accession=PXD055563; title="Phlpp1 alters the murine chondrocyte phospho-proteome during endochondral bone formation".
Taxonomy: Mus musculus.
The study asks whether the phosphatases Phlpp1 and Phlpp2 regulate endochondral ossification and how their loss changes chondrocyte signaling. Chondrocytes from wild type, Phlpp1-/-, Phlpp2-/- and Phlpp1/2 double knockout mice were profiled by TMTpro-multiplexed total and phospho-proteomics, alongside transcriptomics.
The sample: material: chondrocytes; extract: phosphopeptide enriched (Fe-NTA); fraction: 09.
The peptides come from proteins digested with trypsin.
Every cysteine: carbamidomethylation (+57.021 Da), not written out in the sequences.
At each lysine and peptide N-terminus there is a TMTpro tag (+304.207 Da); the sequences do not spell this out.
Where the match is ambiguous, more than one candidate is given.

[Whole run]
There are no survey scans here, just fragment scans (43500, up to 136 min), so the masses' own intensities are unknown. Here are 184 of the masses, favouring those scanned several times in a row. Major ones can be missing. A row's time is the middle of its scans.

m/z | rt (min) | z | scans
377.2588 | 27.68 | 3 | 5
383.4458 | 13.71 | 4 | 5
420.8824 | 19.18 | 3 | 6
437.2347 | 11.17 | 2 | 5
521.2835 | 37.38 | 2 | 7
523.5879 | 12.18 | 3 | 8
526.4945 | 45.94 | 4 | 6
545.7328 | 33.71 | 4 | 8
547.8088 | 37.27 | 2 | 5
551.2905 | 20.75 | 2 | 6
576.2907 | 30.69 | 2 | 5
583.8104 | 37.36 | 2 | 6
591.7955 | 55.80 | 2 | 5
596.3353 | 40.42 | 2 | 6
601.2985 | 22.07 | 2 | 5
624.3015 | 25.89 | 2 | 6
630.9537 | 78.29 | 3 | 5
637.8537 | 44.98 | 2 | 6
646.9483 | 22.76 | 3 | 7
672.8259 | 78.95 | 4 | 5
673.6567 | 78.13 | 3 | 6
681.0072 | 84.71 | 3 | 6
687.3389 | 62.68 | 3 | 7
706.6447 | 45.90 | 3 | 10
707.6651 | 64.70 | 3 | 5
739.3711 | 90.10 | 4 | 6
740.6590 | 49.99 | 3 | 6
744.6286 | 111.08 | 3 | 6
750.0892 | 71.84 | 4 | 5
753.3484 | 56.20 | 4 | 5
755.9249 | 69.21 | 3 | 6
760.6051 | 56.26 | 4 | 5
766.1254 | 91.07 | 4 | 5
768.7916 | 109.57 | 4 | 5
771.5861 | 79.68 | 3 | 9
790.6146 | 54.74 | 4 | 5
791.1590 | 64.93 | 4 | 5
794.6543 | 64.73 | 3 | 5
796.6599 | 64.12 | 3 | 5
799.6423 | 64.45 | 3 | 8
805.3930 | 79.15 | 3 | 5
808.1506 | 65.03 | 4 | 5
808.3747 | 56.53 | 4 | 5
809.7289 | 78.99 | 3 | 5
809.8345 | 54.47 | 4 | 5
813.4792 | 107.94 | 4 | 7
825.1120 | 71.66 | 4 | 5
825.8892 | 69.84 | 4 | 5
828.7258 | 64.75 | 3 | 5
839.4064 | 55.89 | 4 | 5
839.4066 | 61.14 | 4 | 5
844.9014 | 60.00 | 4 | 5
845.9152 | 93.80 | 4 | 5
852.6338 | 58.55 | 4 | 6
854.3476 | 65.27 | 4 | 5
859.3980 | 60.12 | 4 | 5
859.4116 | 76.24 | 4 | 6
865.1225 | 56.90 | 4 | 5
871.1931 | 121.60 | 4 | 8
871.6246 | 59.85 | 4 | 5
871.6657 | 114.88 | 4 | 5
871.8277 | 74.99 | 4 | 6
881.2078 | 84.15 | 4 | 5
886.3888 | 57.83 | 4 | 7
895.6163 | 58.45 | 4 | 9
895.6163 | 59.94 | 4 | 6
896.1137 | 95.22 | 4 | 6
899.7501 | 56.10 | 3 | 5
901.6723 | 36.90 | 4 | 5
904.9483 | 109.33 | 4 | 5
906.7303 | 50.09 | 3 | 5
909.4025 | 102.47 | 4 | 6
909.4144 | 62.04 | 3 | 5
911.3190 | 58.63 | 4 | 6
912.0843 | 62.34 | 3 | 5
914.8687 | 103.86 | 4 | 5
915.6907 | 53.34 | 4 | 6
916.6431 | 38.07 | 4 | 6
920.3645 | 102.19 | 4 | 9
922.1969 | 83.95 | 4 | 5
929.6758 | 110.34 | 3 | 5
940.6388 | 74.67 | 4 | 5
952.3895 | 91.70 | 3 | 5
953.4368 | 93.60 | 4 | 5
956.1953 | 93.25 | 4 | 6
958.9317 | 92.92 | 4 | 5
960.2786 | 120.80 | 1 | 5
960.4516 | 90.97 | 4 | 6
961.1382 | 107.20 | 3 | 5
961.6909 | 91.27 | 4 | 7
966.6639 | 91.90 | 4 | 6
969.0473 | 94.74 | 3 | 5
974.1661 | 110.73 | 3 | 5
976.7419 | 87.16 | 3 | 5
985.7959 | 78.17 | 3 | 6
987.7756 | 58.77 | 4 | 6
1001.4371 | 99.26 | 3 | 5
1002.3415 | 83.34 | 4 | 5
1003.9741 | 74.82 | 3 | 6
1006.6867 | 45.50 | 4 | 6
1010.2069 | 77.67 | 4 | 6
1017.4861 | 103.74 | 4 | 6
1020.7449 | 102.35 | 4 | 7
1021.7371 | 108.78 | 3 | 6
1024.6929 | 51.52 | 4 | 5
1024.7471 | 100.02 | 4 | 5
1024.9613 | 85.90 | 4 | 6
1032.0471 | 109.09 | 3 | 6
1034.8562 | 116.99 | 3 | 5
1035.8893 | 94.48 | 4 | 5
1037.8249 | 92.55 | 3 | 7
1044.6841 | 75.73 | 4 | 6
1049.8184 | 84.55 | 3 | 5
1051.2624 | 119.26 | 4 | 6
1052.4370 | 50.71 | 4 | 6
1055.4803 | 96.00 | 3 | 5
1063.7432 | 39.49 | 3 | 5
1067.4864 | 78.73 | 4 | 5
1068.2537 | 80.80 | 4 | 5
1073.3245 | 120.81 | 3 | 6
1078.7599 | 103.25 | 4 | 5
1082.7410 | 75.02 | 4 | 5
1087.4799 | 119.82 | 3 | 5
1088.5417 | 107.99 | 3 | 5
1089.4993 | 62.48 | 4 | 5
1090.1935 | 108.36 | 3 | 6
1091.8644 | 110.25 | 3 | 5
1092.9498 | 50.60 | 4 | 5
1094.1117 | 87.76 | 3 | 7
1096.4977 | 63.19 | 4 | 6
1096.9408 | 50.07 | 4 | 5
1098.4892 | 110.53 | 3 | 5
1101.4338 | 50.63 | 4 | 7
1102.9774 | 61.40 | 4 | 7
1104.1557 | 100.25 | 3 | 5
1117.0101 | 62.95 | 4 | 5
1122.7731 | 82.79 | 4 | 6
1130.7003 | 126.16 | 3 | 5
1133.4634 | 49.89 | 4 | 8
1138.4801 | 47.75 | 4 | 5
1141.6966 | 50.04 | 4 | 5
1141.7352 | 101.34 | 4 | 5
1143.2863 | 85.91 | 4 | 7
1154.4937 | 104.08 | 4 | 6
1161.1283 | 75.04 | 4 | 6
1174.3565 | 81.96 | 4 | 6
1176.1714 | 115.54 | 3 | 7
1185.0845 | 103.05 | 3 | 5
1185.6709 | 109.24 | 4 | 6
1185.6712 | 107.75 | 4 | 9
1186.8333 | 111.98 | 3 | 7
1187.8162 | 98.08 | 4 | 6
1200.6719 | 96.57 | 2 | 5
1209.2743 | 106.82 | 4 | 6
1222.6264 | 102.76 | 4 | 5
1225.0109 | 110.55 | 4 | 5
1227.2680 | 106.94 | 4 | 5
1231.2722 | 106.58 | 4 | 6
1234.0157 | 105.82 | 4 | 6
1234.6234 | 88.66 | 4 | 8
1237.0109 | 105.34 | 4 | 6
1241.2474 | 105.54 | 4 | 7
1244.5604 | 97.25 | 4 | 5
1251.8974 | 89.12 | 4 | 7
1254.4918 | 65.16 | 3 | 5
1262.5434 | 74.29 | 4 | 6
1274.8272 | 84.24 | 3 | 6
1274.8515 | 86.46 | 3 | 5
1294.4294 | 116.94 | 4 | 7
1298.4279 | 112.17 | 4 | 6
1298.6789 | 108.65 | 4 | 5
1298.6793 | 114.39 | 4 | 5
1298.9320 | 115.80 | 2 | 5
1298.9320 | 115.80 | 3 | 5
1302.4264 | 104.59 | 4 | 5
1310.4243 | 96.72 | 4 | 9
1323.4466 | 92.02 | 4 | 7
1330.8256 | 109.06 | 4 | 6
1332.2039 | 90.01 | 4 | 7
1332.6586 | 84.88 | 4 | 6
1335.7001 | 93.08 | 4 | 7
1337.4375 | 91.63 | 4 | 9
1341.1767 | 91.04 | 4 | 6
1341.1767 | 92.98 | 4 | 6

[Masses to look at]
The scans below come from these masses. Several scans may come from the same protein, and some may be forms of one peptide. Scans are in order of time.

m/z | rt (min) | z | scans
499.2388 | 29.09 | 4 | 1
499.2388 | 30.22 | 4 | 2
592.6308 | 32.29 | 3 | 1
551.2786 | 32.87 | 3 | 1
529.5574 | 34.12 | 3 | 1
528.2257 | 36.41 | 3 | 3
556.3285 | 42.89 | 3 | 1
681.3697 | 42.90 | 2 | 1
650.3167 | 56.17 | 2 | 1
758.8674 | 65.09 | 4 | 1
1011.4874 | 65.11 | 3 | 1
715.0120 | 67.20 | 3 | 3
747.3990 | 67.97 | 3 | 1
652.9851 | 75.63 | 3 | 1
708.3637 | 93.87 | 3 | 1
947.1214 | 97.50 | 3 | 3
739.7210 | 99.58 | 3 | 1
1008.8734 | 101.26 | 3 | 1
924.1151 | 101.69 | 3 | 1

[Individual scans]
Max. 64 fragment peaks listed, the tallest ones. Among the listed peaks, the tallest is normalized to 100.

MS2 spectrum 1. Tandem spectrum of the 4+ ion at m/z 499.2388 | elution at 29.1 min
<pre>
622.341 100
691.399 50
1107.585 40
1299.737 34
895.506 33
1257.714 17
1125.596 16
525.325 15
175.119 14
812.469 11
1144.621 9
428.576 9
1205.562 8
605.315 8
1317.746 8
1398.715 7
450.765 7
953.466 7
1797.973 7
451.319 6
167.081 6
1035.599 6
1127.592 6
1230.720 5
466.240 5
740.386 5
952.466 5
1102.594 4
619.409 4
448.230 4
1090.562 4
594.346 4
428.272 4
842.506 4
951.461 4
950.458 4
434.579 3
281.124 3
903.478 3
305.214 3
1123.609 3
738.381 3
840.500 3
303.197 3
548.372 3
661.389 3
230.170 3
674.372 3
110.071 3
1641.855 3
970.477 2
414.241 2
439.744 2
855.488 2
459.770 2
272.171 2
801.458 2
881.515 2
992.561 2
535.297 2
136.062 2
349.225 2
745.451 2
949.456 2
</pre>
Peak annotations: y1 = 175.119 | y3 = 428.272 | y4 = 525.325 | b3++ = 349.225 | b4 = 812.469 | b7 = 1205.562 | y5-H3PO4 = 594.346 | y6-H3PO4 = 691.399 | y8-H3PO4 = 903.478 | b5-H3PO4 = 895.506 | b6-H3PO4 = 992.561 | b7-H3PO4 = 1107.585 | immonium H = 110.071 | whole tag = 305.214
Interpretation: VRHDT[Phospho]PDPS[Phospho]PPRR (0.99)
From: BUD13 homolog (Bud13, Q8R149)

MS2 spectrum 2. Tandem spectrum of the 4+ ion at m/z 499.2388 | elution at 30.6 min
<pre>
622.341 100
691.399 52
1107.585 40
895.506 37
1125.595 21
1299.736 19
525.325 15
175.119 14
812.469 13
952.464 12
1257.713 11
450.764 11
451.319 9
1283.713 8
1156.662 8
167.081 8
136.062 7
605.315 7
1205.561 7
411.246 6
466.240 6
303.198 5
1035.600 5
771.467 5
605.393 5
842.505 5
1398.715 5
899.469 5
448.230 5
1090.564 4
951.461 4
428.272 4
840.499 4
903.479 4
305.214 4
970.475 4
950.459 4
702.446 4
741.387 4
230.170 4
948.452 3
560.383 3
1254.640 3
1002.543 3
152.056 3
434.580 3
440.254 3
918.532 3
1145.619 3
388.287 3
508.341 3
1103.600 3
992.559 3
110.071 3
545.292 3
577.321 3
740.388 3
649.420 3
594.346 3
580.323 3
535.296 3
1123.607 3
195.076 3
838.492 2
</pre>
Same precursor as scan 1, but 2 min later. Recurring here: that scan's b4, b7, y1, y3 and y4.
Peak annotations: y1 = 175.119 | y3 = 428.272 | y4 = 525.325 | b2 = 560.383 | b4 = 812.469 | b7 = 1205.561 | y3-NH3 = 411.246 | y5-H3PO4 = 594.346 | y6-H3PO4 = 691.399 | y8-H3PO4 = 903.479 | b5-H3PO4 = 895.506 | b6-H3PO4 = 992.559 | b7-H3PO4 = 1107.585 | immonium H = 110.071 | whole tag = 305.214
Interpretation: VRHDT[Phospho]PDPS[Phospho]PPRR (0.99)
From: BUD13 homolog (Bud13, Q8R149)

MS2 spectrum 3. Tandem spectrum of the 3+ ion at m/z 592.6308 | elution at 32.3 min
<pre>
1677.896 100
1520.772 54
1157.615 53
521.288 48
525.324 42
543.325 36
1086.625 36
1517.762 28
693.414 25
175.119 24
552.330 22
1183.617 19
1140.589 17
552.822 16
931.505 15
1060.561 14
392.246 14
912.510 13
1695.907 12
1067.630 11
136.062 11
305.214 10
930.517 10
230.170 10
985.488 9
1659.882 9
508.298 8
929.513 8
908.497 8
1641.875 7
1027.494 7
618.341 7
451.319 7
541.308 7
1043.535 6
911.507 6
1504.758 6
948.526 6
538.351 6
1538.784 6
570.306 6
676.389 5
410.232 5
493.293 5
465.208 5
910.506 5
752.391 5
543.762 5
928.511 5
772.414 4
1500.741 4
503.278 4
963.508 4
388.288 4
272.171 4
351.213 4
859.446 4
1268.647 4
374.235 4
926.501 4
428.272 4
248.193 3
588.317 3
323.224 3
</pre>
Peak annotations: y1 = 175.119 | y3 = 428.272 | y4 = 525.324 | y6 = 693.414 | b1 = 392.246 | b2 = 521.288 | b3 = 618.341 | b5 = 772.414 | b6 = 859.446 | y4-NH3 = 508.298 | y6-NH3 = 676.389 | y8-H3PO4++ = 410.232 | y10-H3PO4 = 963.508 | y11-H3PO4 = 1060.561 | y12-H3PO4 = 1157.615 | b2-H2O = 503.278 | b8-H3PO4 = 985.488 | b13-H3PO4++ = 752.391 | a2 = 493.293 | int PPR = 351.213 | whole tag = 305.214
Interpretation: SEPPGSGS[Phospho]PAPPRR (0.99)
From: G patch domain-containing protein 8 (Gpatch8, A2A6A1)

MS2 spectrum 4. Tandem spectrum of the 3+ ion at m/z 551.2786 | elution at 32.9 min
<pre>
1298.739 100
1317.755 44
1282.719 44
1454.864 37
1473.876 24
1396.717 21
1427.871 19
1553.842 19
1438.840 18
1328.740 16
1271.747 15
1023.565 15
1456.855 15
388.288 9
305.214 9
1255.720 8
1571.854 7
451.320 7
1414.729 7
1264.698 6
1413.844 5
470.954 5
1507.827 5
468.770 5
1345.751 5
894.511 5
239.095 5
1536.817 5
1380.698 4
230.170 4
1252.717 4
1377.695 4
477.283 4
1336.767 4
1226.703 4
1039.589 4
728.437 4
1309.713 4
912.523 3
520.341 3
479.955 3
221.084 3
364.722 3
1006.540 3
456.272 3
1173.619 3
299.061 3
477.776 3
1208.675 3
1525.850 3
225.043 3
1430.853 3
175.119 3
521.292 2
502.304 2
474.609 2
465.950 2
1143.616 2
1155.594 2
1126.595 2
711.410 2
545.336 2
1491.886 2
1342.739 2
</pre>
Peak annotations: y1 = 451.320 | b3 = 711.410 | y2-H3PO4 = 520.341 | b5-H3PO4++ = 468.770 | whole tag = 305.214
Interpretation: SRYS[Phospho]RS[Phospho]K (0.55); or S[Phospho]RYSRS[Phospho]K (0.25)
From: Serine/arginine-rich splicing factor 2 (Srsf2, Q62093)

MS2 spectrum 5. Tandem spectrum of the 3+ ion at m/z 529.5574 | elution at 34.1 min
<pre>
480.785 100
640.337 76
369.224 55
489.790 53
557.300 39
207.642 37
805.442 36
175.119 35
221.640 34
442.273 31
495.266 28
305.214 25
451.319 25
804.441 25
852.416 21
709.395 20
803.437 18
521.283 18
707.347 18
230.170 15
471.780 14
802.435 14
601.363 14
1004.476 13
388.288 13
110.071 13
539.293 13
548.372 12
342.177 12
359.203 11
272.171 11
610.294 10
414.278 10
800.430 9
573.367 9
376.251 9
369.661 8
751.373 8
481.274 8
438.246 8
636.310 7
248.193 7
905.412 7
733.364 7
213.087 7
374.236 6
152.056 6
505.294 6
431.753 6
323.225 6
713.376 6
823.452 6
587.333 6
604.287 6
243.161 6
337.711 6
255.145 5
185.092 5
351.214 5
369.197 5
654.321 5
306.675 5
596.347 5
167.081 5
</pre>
Peak annotations: y1 = 175.119 | y2 = 272.171 | y3 = 369.224 | b1 = 442.273 | b1++ = 221.640 | b2 = 557.300 | b3++ = 369.661 | y2-NH3 = 255.145 | y3-H2O = 351.214 | y4-H3PO4 = 438.246 | y6-H3PO4 = 654.321 | y7-H3PO4 = 751.373 | b2-H2O = 539.293 | b3-H3PO4 = 640.337 | b4-H3PO4++ = 369.197 | b5-H3PO4 = 852.416 | a1 = 414.278 | immonium H = 110.071 | whole tag = 305.214
Interpretation: HDT[Phospho]PDTS[Phospho]PPR (0.98)
From: BUD13 homolog (Bud13, Q8R149)

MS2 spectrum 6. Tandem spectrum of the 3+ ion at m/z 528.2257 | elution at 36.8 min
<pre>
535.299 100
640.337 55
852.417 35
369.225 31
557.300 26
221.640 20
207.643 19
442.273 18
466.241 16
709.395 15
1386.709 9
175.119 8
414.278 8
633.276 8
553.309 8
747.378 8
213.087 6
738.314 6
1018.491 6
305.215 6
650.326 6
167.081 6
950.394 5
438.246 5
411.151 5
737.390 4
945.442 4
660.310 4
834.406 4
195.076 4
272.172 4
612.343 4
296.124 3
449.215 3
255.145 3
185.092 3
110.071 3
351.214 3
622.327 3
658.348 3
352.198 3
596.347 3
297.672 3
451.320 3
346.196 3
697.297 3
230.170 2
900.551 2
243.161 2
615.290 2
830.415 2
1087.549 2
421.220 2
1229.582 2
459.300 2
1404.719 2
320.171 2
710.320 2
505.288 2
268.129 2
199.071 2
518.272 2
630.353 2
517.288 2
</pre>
Peak annotations: y1 = 175.119 | y2 = 272.172 | y3 = 369.225 | y5 = 633.276 | b1 = 442.273 | b1++ = 221.640 | b2 = 557.300 | b3 = 738.314 | b5 = 950.394 | y2-NH3 = 255.145 | y3-H2O = 351.214 | y3-NH3 = 352.198 | y4-H3PO4 = 438.246 | y5-H3PO4 = 535.299 | y6-H3PO4 = 650.326 | y7-H3PO4 = 747.378 | b3-H3PO4 = 640.337 | b4-H3PO4 = 737.390 | b5-H3PO4 = 852.417 | a1 = 414.278 | a3 = 710.320 | int PD-CO = 185.092 | int PD = 213.087 | immonium H = 110.071 | whole tag = 305.215
Interpretation: HDT[Phospho]PDPS[Phospho]PPR (0.99)
From: BUD13 homolog (Bud13, Q8R149)

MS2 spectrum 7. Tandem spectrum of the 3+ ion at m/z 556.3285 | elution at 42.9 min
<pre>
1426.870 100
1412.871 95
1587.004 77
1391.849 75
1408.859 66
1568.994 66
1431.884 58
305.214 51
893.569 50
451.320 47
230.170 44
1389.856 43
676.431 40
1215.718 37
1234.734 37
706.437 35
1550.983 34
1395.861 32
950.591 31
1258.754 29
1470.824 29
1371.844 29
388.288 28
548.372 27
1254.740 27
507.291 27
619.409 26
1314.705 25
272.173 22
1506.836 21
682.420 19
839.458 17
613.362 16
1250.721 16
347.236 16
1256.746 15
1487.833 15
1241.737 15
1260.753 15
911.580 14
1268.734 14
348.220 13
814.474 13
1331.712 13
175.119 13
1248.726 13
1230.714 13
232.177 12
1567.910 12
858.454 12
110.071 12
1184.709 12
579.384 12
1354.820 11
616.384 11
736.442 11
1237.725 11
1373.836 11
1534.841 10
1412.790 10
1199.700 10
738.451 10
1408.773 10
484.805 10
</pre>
Peak annotations: y1 = 451.320 | y2 = 548.372 | y4 = 736.442 | y8 = 1215.718 | b4-H2O = 814.474 | immonium H = 110.071 | whole tag = 305.214
Interpretation: FHRSVMGPK (0.50)
From: Vigilin (Hdlbp, Q8VDJ3), if the peptide is right

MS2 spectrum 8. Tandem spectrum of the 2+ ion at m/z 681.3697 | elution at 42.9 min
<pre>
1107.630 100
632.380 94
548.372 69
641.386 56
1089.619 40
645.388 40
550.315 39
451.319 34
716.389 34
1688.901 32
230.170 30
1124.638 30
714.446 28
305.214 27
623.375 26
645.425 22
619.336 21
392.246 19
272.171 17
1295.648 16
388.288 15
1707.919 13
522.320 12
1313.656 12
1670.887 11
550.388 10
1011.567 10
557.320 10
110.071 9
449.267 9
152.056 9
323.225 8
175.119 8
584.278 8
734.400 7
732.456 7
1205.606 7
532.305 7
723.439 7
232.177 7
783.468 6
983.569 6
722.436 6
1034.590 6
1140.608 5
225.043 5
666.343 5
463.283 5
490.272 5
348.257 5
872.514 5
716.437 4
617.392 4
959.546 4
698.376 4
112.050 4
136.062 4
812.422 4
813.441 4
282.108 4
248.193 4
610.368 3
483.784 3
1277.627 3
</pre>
Peak annotations: y1 = 451.319 | y2 = 548.372 | y4 = 812.422 | b1 = 392.246 | b2 = 449.267 | b3 = 550.315 | y3-H3PO4 = 617.392 | y4-H3PO4 = 714.446 | y6-H3PO4 = 872.514 | b3-H2O = 532.305 | b5-H3PO4 = 716.389 | b6-H3PO4 = 813.441 | a3 = 522.320 | p-H3PO4++ = 632.380 | whole tag = 305.214
Interpretation: SGTPS[Phospho]PK (0.99)
From: FSD1-like protein (Fsd1l, Q8BYN5)

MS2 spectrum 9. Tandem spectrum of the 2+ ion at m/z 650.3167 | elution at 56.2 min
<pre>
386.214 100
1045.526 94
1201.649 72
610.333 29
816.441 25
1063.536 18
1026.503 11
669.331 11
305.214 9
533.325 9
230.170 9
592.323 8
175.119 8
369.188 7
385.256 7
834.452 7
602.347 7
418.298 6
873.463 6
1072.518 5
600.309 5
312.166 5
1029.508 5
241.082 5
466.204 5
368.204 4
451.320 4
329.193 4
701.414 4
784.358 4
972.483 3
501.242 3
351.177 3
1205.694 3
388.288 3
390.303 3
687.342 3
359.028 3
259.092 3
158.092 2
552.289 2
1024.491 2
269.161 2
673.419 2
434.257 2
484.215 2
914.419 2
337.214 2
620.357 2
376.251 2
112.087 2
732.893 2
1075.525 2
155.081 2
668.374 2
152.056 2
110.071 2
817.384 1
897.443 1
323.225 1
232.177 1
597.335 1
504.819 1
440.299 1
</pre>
Peak annotations: y1 = 175.119 | y3 = 329.193 | y4 = 386.214 | y5 = 501.242 | y6 = 600.309 | b1 = 418.298 | b2 = 533.325 | b5 = 914.419 | y1-NH3 = 158.092 | y3-NH3 = 312.166 | y4-H2O = 368.204 | y4-NH3 = 369.188 | y5-NH3 = 484.215 | y7-H3PO4 = 669.331 | y8-H3PO4 = 784.358 | b3-H3PO4 = 602.347 | b4-H3PO4 = 701.414 | b5-H3PO4 = 816.441 | b6-H3PO4 = 873.463 | a1 = 390.303 | immonium R-NH3 = 112.087 | whole tag = 305.214
Interpretation: LDS[Phospho]VDGPGR (0.99)
From: Tensin-3 (Tns3, Q5SSZ5)

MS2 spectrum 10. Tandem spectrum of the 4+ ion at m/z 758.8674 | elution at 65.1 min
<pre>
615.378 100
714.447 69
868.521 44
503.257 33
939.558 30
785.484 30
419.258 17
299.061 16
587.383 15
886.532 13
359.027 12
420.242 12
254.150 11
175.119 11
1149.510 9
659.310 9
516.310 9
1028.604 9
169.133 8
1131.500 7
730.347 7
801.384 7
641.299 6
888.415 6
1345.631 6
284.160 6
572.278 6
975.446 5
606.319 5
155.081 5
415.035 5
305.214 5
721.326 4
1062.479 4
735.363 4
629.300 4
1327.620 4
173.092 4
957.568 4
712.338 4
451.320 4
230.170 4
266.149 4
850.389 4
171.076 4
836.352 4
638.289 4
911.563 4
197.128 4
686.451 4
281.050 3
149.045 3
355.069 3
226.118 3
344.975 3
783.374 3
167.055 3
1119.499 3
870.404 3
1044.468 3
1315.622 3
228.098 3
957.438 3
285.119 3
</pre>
Peak annotations: y1 = 175.119 | y5 = 503.257 | b2 = 419.258 | b3 = 516.310 | b4 = 615.378 | b5 = 714.447 | b6 = 785.484 | b7 = 886.532 | b8 = 957.568 | b9 = 1028.604 | y6-H3PO4 = 572.278 | y7-H3PO4 = 659.310 | y8-H3PO4 = 730.347 | y9-H3PO4 = 801.384 | y10-H3PO4 = 888.415 | y11-H3PO4 = 975.446 | y12-H3PO4 = 1062.479 | y13-H3PO4 = 1149.510 | y15-H3PO4 = 1345.631 | y18-NH3++ = 836.352 | b7-H2O = 868.521 | b8-H2O = 939.558 | a4 = 587.383 | a5 = 686.451 | int GP = 155.081 | int PV-CO = 169.133 | int AT = 173.092 | int PV = 197.128 | int GPV = 254.150 | int SPV-H2O = 266.149 | int SPV = 284.160 | whole tag = 305.214
Interpretation: GGPVVATAASTAGGTSPVSSSSAASS[Phospho]PSSGR (0.95)
From: Krueppel-like factor 16 (Klf16, P58334)

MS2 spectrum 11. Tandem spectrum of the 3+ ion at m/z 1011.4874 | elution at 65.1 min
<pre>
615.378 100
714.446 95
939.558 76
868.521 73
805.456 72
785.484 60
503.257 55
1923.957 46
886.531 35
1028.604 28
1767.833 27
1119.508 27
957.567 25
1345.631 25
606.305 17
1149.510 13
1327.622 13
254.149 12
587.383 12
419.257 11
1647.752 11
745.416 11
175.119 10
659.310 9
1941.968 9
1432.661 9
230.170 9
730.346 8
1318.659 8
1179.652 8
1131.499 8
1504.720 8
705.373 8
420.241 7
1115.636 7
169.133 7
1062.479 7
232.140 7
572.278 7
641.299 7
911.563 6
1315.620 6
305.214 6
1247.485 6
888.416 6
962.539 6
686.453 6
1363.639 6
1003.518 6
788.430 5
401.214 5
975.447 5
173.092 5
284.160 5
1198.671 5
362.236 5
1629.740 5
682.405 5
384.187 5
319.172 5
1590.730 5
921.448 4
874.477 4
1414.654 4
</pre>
Same neutral mass as scan 10, in a different charge state and at about the same time. The peaks in common include scan 10's b4, b5, b6, b7, b8, b9, y1 and y5.
Peak annotations: y1 = 175.119 | y2 = 232.140 | y3 = 319.172 | y5 = 503.257 | y13 = 1247.485 | b1 = 362.236 | b2 = 419.257 | b4 = 615.378 | b5 = 714.446 | b6 = 785.484 | b7 = 886.531 | b8 = 957.567 | b9 = 1028.604 | b10 = 1115.636 | y6-H3PO4 = 572.278 | y7-H3PO4 = 659.310 | y8-H3PO4 = 730.346 | y10-H3PO4 = 888.416 | y11-H3PO4 = 975.447 | y12-H3PO4 = 1062.479 | y13-H3PO4 = 1149.510 | y15-H3PO4 = 1345.631 | y16-H3PO4 = 1432.661 | y18-H3PO4 = 1590.730 | y19-H3PO4 = 1647.752 | b7-H2O = 868.521 | b8-H2O = 939.558 | b11-H2O = 1198.671 | a4 = 587.383 | a5 = 686.453 | int AT = 173.092 | int GPV = 254.149 | int SPV = 284.160 | whole tag = 305.214
Interpretation: GGPVVATAASTAGGTSPVSSSSAASS[Phospho]PSSGR (0.95)
From: Krueppel-like factor 16 (Klf16, P58334)

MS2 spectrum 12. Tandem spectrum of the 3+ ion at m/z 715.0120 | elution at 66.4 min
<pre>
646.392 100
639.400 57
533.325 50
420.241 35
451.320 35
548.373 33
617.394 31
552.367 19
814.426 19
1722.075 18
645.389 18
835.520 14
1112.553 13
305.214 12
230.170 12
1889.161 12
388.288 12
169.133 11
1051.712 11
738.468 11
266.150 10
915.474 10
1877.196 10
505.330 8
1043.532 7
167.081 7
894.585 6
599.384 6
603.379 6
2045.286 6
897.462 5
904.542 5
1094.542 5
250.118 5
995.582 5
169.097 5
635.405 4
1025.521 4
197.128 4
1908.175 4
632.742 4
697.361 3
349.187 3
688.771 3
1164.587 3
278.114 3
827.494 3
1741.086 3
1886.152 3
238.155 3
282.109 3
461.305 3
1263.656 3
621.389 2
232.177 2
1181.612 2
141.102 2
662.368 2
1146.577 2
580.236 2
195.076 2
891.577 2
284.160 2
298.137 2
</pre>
Peak annotations: y1 = 451.320 | y2 = 552.367 | y3 = 639.400 | y4 = 738.468 | y5 = 835.520 | b1 = 420.241 | b2 = 533.325 | y3-H2O = 621.389 | y6-H3PO4 = 904.542 | b5-H3PO4 = 814.426 | b6-H3PO4 = 915.474 | b7-H3PO4 = 1043.532 | a2 = 505.330 | int PV-CO = 169.133 | int PV = 197.128 | int PVS-H2O = 266.150 | int PVS = 284.160 | whole tag = 305.214
Interpretation: DIPS[Phospho]DTQS[Phospho]PVSTK (0.90); or DIPSDT[Phospho]QS[Phospho]PVSTK (0.10)
From: Myb-binding protein 1A (Mybbp1a, Q7TPV4)

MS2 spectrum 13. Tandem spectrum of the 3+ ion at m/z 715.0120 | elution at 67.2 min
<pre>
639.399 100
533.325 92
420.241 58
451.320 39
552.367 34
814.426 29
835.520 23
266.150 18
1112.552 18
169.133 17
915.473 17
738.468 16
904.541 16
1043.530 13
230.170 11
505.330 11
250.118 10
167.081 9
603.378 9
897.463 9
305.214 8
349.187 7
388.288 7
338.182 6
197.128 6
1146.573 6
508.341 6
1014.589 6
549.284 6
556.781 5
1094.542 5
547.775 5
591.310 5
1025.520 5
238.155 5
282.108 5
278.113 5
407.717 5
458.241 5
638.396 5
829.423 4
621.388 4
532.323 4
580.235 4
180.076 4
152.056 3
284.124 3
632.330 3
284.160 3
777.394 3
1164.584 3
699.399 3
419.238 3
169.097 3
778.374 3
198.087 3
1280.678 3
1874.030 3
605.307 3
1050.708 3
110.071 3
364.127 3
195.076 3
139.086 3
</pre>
Same precursor as scan 12. Recurring here: that scan's b1, b2, y1, y2, y3, y4 and y5.
Peak annotations: y1 = 451.320 | y2 = 552.367 | y3 = 639.399 | y4 = 738.468 | y5 = 835.520 | b1 = 420.241 | b2 = 533.325 | y3-H2O = 621.388 | y6-H3PO4 = 904.541 | y7-H2O++ = 556.781 | b4-H3PO4 = 699.399 | b5-H3PO4 = 814.426 | b6-H3PO4 = 915.473 | b7-H3PO4 = 1043.530 | a2 = 505.330 | int PV-CO = 169.133 | int PV = 197.128 | int PVS-H2O = 266.150 | int PVS = 284.160 | int S[Phospho]PV = 364.127 | whole tag = 305.214
Interpretation: DIPS[Phospho]DTQS[Phospho]PVSTK (0.98)
From: Myb-binding protein 1A (Mybbp1a, Q7TPV4)

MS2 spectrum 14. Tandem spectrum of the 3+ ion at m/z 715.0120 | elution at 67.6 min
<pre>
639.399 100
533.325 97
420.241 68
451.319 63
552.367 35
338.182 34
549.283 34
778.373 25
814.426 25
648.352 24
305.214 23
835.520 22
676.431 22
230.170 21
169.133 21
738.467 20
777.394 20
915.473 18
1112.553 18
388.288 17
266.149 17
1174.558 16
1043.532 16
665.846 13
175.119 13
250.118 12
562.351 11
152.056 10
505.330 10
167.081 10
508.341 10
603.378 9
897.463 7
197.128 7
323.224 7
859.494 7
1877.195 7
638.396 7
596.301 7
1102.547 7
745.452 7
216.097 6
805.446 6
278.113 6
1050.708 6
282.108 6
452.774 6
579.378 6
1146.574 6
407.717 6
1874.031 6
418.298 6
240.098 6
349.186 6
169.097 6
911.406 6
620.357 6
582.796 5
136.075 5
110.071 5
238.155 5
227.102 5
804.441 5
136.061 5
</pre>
Same precursor as scan 12. Shared peaks include scan 12's b1, b2, y1, y2, y3, y4 and y5.
Peak annotations: y1 = 451.319 | y2 = 552.367 | y3 = 639.399 | y4 = 738.467 | y5 = 835.520 | b1 = 420.241 | b2 = 533.325 | y6-H3PO4++ = 452.774 | b5-H3PO4 = 814.426 | b6-H3PO4 = 915.473 | b7-H3PO4 = 1043.532 | a2 = 505.330 | int PV-CO = 169.133 | int PV = 197.128 | whole tag = 305.214
Interpretation: DIPS[Phospho]DTQS[Phospho]PVSTK (0.95)
From: Myb-binding protein 1A (Mybbp1a, Q7TPV4)

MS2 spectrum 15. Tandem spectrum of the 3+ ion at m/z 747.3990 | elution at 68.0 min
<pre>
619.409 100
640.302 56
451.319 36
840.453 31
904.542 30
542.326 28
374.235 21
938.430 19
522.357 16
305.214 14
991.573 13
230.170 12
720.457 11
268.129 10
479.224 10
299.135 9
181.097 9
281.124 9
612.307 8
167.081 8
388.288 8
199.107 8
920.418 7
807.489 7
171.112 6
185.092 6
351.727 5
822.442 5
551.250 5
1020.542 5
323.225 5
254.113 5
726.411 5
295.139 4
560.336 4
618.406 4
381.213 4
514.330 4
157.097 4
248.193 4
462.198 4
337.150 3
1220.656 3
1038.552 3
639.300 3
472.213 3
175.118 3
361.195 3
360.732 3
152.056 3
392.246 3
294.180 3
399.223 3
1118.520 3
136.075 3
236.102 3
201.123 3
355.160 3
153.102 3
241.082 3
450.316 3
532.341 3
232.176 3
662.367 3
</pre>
Peak annotations: y1 = 451.319 | y2 = 522.357 | y3 = 619.409 | y4 = 720.457 | y4++ = 360.732 | y5 = 807.489 | y6 = 904.542 | y7 = 991.573 | b1 = 472.213 | b3 = 640.302 | b6 = 938.430 | y4-H2O++ = 351.727 | b2-H2O = 551.250 | b3-H3PO4 = 542.326 | b5-H3PO4 = 726.411 | b6-H3PO4 = 840.453 | b6-H2O = 920.418 | b8-H3PO4 = 1038.552 | b8-H2O = 1118.520 | a3 = 612.307 | int PS-CO = 157.097 | int PS-H2O = 167.081 | int PT-CO = 171.112 | int PT-H2O = 181.097 | int PS = 185.092 | int PT = 199.107 | int LS = 201.123 | int PSN-H2O = 281.124 | int PSN = 299.135 | int PTLS = 399.223 | whole tag = 305.214
Interpretation: S[Phospho]PAPSNPTLSPSTPAK (0.98)
From: Myb-binding protein 1A (Mybbp1a, Q7TPV4)

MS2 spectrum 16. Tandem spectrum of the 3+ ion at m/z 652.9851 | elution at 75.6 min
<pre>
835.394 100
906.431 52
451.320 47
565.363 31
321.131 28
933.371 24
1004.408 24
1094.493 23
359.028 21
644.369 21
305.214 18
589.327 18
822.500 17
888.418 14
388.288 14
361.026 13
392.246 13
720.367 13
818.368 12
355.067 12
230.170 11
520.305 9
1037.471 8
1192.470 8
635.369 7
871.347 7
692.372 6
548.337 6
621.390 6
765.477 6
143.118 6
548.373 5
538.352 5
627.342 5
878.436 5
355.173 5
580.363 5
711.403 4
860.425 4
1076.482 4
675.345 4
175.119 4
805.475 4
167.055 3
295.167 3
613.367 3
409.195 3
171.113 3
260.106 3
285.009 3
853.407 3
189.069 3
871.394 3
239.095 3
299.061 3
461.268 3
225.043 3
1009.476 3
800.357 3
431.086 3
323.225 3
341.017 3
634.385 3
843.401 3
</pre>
Peak annotations: y1 = 451.320 | y2 = 565.363 | y4 = 765.477 | y5 = 822.500 | b1 = 392.246 | b2 = 520.305 | b5 = 933.371 | b6 = 1004.408 | b8 = 1192.470 | y2-NH3 = 548.337 | y3-H2O = 634.385 | y3-NH3 = 635.369 | y5-NH3 = 805.475 | b3-H3PO4 = 589.327 | b4-H3PO4 = 720.367 | b5-H3PO4 = 835.394 | b6-H3PO4 = 906.431 | b7-H3PO4 = 1037.471 | b8-H3PO4 = 1094.493 | int GL-CO = 143.118 | int GL = 171.113 | int MG = 189.069 | int AMG = 260.106 | whole tag = 305.214
Interpretation: SQS[Phospho]MDAMGLSNK (0.99)
From: Rap1 GTPase-activating protein 1 (Rap1gap, A2ALS5)

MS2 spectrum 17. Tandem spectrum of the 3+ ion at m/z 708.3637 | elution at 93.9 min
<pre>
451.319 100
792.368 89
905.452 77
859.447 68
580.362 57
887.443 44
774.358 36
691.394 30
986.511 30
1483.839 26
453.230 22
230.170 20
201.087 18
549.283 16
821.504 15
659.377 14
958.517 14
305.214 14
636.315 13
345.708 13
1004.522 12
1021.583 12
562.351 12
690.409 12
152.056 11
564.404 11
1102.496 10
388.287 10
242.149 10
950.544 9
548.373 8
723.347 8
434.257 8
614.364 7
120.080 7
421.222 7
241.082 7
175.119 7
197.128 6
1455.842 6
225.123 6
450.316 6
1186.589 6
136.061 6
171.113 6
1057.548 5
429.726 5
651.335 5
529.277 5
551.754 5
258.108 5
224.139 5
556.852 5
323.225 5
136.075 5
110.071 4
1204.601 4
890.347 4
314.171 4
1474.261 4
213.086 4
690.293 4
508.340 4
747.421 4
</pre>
Peak annotations: y1 = 451.319 | y2 = 580.362 | y4 = 821.504 | y5 = 950.544 | y6 = 1021.583 | b1 = 434.257 | b2 = 549.283 | b3 = 636.315 | b4 = 723.347 | b5 = 890.347 | b7 = 1102.496 | y2-H2O = 562.351 | y3-H2O = 690.409 | y3-NH3 = 691.394 | y3-H2O++ = 345.708 | b5-H3PO4 = 792.368 | b6-H3PO4 = 905.452 | b7-H3PO4 = 1004.522 | b9-H3PO4 = 1204.601 | int VA = 171.113 | int AE = 201.087 | int LQ = 242.149 | int QE = 258.108 | int AEL = 314.171 | whole tag = 305.214
Interpretation: EDSSS[Phospho]LVAELQEK (0.95)
From: RB1-inducible coiled-coil protein 1 (Rb1cc1, Q9ESK9)

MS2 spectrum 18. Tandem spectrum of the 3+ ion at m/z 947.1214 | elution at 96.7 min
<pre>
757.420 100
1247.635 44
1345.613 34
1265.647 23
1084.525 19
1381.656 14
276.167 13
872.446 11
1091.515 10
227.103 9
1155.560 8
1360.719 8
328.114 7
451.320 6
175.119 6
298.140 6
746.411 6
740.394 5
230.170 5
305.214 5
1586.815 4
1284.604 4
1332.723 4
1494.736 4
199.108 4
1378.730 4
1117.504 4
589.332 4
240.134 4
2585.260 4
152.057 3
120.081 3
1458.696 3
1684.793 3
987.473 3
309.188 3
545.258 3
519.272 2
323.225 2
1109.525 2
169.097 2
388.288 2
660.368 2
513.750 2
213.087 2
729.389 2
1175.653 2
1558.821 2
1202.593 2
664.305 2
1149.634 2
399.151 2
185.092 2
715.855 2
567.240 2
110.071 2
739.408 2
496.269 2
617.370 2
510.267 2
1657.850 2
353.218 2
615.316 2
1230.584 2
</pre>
Peak annotations: y1 = 175.119 | y2 = 276.167 | y5 = 589.332 | y6 = 660.368 | y7 = 757.420 | y8 = 872.446 | y9 = 987.473 | y10 = 1084.525 | y11 = 1155.560 | y12 = 1284.604 | y13 = 1381.656 | y14 = 1494.736 | b6 = 1117.504 | b7 = 1230.584 | b8 = 1345.613 | b9 = 1458.696 | b11 = 1684.793 | y7-H2O = 739.408 | y7-NH3 = 740.394 | b3-H3PO4 = 617.370 | b3-H3PO4++ = 309.188 | b4-H3PO4 = 746.411 | b6-H3PO4++ = 510.267 | b8-H3PO4 = 1247.635 | b8-H2O++ = 664.305 | b9-H3PO4 = 1360.719 | b10-H3PO4++ = 729.389 | b11-H3PO4 = 1586.815 | b12-H3PO4 = 1657.850 | a7 = 1202.593 | int AP = 169.097 | int PD-CO = 185.092 | int PE-CO = 199.108 | int PD = 213.087 | int PE = 227.103 | int PAA = 240.134 | int PEA = 298.140 | int PDD = 328.114 | int PAAL = 353.218 | int APDD = 399.151 | int PDDPAA = 567.240 | whole tag = 305.214
Interpretation: SRS[Phospho]ELCLDLPEAPDDPAALETR (0.70); or S[Phospho]RSELCLDLPEAPDDPAALETR (0.30)
From: KN motif and ankyrin repeat domain-containing protein 2 (Kank2, Q8BX02)

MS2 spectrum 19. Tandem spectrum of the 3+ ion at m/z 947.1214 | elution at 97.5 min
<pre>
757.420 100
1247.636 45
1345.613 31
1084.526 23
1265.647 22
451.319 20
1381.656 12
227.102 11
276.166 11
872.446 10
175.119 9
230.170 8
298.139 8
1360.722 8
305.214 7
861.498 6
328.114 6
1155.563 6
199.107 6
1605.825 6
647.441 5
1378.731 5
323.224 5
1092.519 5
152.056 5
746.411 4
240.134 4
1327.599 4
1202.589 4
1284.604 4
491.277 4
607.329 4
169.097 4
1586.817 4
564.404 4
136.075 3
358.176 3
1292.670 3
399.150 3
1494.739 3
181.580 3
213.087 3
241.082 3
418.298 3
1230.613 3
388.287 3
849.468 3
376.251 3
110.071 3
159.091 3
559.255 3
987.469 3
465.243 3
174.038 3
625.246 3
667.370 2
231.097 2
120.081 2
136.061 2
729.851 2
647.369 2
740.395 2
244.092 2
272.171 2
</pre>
Peak annotations: y1 = 175.119 | y2 = 276.166 | y7 = 757.420 | y8 = 872.446 | y9 = 987.469 | y10 = 1084.526 | y11 = 1155.563 | y12 = 1284.604 | y13 = 1381.656 | y14 = 1494.739 | b3++ = 358.176 | b6++ = 559.255 | b8 = 1345.613 | b9++ = 729.851 | y7-NH3 = 740.395 | b4-H3PO4 = 746.411 | b8-H3PO4 = 1247.636 | b8-H2O = 1327.599 | b9-H3PO4 = 1360.722 | b11-H3PO4 = 1586.817 | int AP = 169.097 | int PE-CO = 199.107 | int PD = 213.087 | int PE = 227.102 | int ET = 231.097 | int PAA = 240.134 | int PEA = 298.139 | int PDD = 328.114 | int APDD = 399.150 | int PEAPDD = 625.246 | whole tag = 305.214
Interpretation: SRS[Phospho]ELCLDLPEAPDDPAALETR (0.50); or S[Phospho]RSELCLDLPEAPDDPAALETR (0.45)
From: KN motif and ankyrin repeat domain-containing protein 2 (Kank2, Q8BX02)

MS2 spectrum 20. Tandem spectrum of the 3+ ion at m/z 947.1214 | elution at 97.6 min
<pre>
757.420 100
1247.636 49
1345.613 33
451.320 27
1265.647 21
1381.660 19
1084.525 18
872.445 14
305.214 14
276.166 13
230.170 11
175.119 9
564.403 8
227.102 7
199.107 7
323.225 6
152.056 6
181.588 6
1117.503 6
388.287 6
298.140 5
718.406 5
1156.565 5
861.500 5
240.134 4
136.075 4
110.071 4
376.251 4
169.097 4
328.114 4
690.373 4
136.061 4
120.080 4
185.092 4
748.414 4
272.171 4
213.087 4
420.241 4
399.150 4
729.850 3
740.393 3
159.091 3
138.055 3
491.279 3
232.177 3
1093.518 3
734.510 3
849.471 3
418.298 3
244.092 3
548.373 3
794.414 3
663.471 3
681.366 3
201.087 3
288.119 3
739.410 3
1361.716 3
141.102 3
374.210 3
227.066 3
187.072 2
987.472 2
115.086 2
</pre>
Peak annotations: y1 = 175.119 | y2 = 276.166 | y7 = 757.420 | y8 = 872.445 | y9 = 987.472 | y10 = 1084.525 | y13 = 1381.660 | b6 = 1117.503 | b8 = 1345.613 | b9++ = 729.850 | y7-H2O = 739.410 | y7-NH3 = 740.393 | b8-H3PO4 = 1247.636 | int AP-CO = 141.102 | int AP = 169.097 | int PD-CO = 185.092 | int PE-CO = 199.107 | int EA = 201.087 | int PD = 213.087 | int PE = 227.102 | int PAA = 240.134 | int PEA = 298.140 | int PDD = 328.114 | int APDD = 399.150 | whole tag = 305.214
Interpretation: SRS[Phospho]ELCLDLPEAPDDPAALETR (0.55); or S[Phospho]RSELCLDLPEAPDDPAALETR (0.30)
From: KN motif and ankyrin repeat domain-containing protein 2 (Kank2, Q8BX02)

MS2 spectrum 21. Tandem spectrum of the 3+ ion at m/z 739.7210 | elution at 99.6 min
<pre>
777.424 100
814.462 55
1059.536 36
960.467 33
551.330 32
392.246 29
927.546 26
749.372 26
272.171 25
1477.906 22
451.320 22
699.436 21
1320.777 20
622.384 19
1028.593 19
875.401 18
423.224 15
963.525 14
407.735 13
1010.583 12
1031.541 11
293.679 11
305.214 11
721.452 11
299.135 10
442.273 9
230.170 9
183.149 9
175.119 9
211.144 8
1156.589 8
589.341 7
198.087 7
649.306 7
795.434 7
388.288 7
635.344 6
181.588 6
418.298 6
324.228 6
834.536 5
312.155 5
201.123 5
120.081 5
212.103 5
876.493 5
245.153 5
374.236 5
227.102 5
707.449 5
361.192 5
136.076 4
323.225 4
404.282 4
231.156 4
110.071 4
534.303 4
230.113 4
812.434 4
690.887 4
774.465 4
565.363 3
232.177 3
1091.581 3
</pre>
Peak annotations: y1 = 175.119 | y2 = 272.171 | y5 = 649.306 | y7 = 875.401 | b1 = 392.246 | b4 = 699.436 | b5 = 814.462 | b6 = 927.546 | b7 = 1028.593 | y5-H3PO4 = 551.330 | y7-H3PO4 = 777.424 | y8-H3PO4 = 876.493 | y9-H3PO4 = 963.525 | y10-H3PO4 = 1091.581 | b7-H2O = 1010.583 | int PI-CO = 183.149 | int PI = 211.144 | int TQ-H2O = 212.103 | int PE = 227.102 | int TQ = 230.113 | int PPID = 423.224 | whole tag = 305.214
Interpretation: SPPIDLTQSVPEPLS[Phospho]PR (0.99)
From: Structure-specific endonuclease subunit SLX4 (Slx4, Q6P1D7)

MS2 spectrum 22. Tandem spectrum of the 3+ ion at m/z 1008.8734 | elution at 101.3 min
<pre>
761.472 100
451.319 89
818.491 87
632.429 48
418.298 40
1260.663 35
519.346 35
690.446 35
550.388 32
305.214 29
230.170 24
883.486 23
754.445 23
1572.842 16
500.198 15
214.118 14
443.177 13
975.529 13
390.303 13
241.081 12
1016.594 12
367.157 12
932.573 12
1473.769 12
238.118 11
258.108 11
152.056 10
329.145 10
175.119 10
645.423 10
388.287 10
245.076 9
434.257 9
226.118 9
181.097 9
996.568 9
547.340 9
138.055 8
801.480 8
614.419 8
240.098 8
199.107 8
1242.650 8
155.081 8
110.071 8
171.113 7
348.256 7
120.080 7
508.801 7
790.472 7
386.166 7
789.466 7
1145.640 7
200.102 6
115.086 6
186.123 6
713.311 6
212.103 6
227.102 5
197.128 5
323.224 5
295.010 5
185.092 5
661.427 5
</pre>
Peak annotations: y1 = 451.319 | y2 = 550.388 | y4 = 754.445 | y5 = 883.486 | y6 = 996.568 | b1 = 418.298 | b2 = 519.346 | b3 = 632.429 | b4 = 761.472 | b5 = 818.491 | b7 = 1016.594 | b8 = 1145.640 | b9 = 1260.663 | b11 = 1473.769 | b12 = 1572.842 | y4-CH4SO = 690.446 | y6-CH4SO = 932.573 | b3-H2O = 614.419 | b9-H2O = 1242.650 | a1 = 390.303 | int GP = 155.081 | int VA = 171.113 | int PT-H2O = 181.097 | int VN-CO = 186.123 | int PT = 199.107 | int AQ = 200.102 | int VN = 214.118 | int QE-H2O = 240.098 | int ED = 245.076 | int QE = 258.108 | int DVN = 329.145 | int QEQ = 386.166 | int PTED = 443.177 | whole tag = 305.214
Interpretation: ITLEGPTEDVNVAQEQIEGM[Oxidation]VK (0.99)
From: Vigilin (Hdlbp, Q8VDJ3)

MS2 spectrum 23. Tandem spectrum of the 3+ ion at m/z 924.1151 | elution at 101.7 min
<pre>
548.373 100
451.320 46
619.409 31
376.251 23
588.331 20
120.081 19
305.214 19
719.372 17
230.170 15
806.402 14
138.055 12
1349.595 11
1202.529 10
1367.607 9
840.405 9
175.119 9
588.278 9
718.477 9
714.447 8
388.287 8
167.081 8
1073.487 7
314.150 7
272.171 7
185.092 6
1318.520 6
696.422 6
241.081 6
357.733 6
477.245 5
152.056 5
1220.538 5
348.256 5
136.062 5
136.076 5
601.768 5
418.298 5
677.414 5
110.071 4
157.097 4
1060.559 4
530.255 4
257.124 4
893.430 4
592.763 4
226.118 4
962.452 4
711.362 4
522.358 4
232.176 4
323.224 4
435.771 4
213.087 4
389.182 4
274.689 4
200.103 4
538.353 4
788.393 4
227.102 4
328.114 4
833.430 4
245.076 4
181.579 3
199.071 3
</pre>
Peak annotations: y1 = 451.320 | y2 = 548.373 | y2++ = 274.689 | y3 = 619.409 | y4 = 718.477 | b1 = 376.251 | b3 = 588.331 | b4 = 719.372 | b5 = 806.402 | b6 = 893.430 | b9 = 1318.520 | b5-H2O = 788.393 | b7-H3PO4 = 962.452 | b9-H3PO4 = 1220.538 | b10-H3PO4 = 1367.607 | a1 = 348.256 | int PS-CO = 157.097 | int PS-H2O = 167.081 | int PS = 185.092 | int AQ = 200.103 | int PD = 213.087 | int GAQ = 257.124 | int PSFG = 389.182 | int PSFGAQ = 588.278 | immonium F = 120.081 | whole tag = 305.214
Interpretation: APDMSSS[Phospho]EEFPSFGAQVAPK (0.90); or APDMSS[Phospho]SEEFPSFGAQVAPK (0.05)
From: Vigilin (Hdlbp, Q8VDJ3)

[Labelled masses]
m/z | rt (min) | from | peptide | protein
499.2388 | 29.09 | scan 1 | VRHDT[Phospho]PDPS[Phospho]PPRR | Bud13
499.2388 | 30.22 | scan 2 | VRHDT[Phospho]PDPS[Phospho]PPRR | Bud13
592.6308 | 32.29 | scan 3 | SEPPGSGS[Phospho]PAPPRR | Gpatch8
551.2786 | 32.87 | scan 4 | SRYS[Phospho]RS[Phospho]K (site uncertain) | Srsf2
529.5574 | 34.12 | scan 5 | HDT[Phospho]PDTS[Phospho]PPR | Bud13
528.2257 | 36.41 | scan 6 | HDT[Phospho]PDPS[Phospho]PPR | Bud13
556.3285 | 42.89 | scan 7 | FHRSVMGPK (uncertain) | Hdlbp, if the peptide is right
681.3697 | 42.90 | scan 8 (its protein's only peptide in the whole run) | SGTPS[Phospho]PK | Fsd1l (rests on one peptide)
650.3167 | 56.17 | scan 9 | LDS[Phospho]VDGPGR | Tns3
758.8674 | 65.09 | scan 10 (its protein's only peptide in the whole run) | GGPVVATAASTAGGTSPVSSSSAASS[Phospho]PSSGR | Klf16 (rests on one peptide)
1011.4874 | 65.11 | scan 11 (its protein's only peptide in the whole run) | GGPVVATAASTAGGTSPVSSSSAASS[Phospho]PSSGR | Klf16 (rests on one peptide)
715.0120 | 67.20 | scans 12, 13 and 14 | DIPS[Phospho]DTQS[Phospho]PVSTK | Mybbp1a
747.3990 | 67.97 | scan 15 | S[Phospho]PAPSNPTLSPSTPAK | Mybbp1a
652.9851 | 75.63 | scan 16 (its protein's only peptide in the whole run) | SQS[Phospho]MDAMGLSNK | Rap1gap (rests on one peptide)
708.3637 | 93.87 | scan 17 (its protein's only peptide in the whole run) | EDSSS[Phospho]LVAELQEK | Rb1cc1 (rests on one peptide)
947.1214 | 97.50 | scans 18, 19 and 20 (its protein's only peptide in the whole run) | SRS[Phospho]ELCLDLPEAPDDPAALETR (site uncertain) | Kank2 (rests on one peptide)
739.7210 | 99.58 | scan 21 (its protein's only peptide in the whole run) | SPPIDLTQSVPEPLS[Phospho]PR | Slx4 (rests on one peptide)
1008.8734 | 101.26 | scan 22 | ITLEGPTEDVNVAQEQIEGM[Oxidation]VK | Hdlbp
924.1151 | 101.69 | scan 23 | APDMSSS[Phospho]EEFPSFGAQVAPK (site uncertain) | Hdlbp

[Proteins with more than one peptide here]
- Scans 1, 2, 5 and 6: 3 peptides of BUD13 homolog (Bud13, Q8R149). These scans cover residues 129-138, 142-151 and 218-230 of its 637 residues.
- Scans 12, 13, 14 and 15: 2 peptides of Myb-binding protein 1A (Mybbp1a, Q7TPV4). These scans cover residues 1157-1169 and 1244-1259 of its 1344 residues.
- Scans 22 and 23: 2 peptides of Vigilin (Hdlbp, Q8VDJ3). These scans cover residues 408-429 and 1241-1260 of its 1268 residues. Scan 7 may belong here too.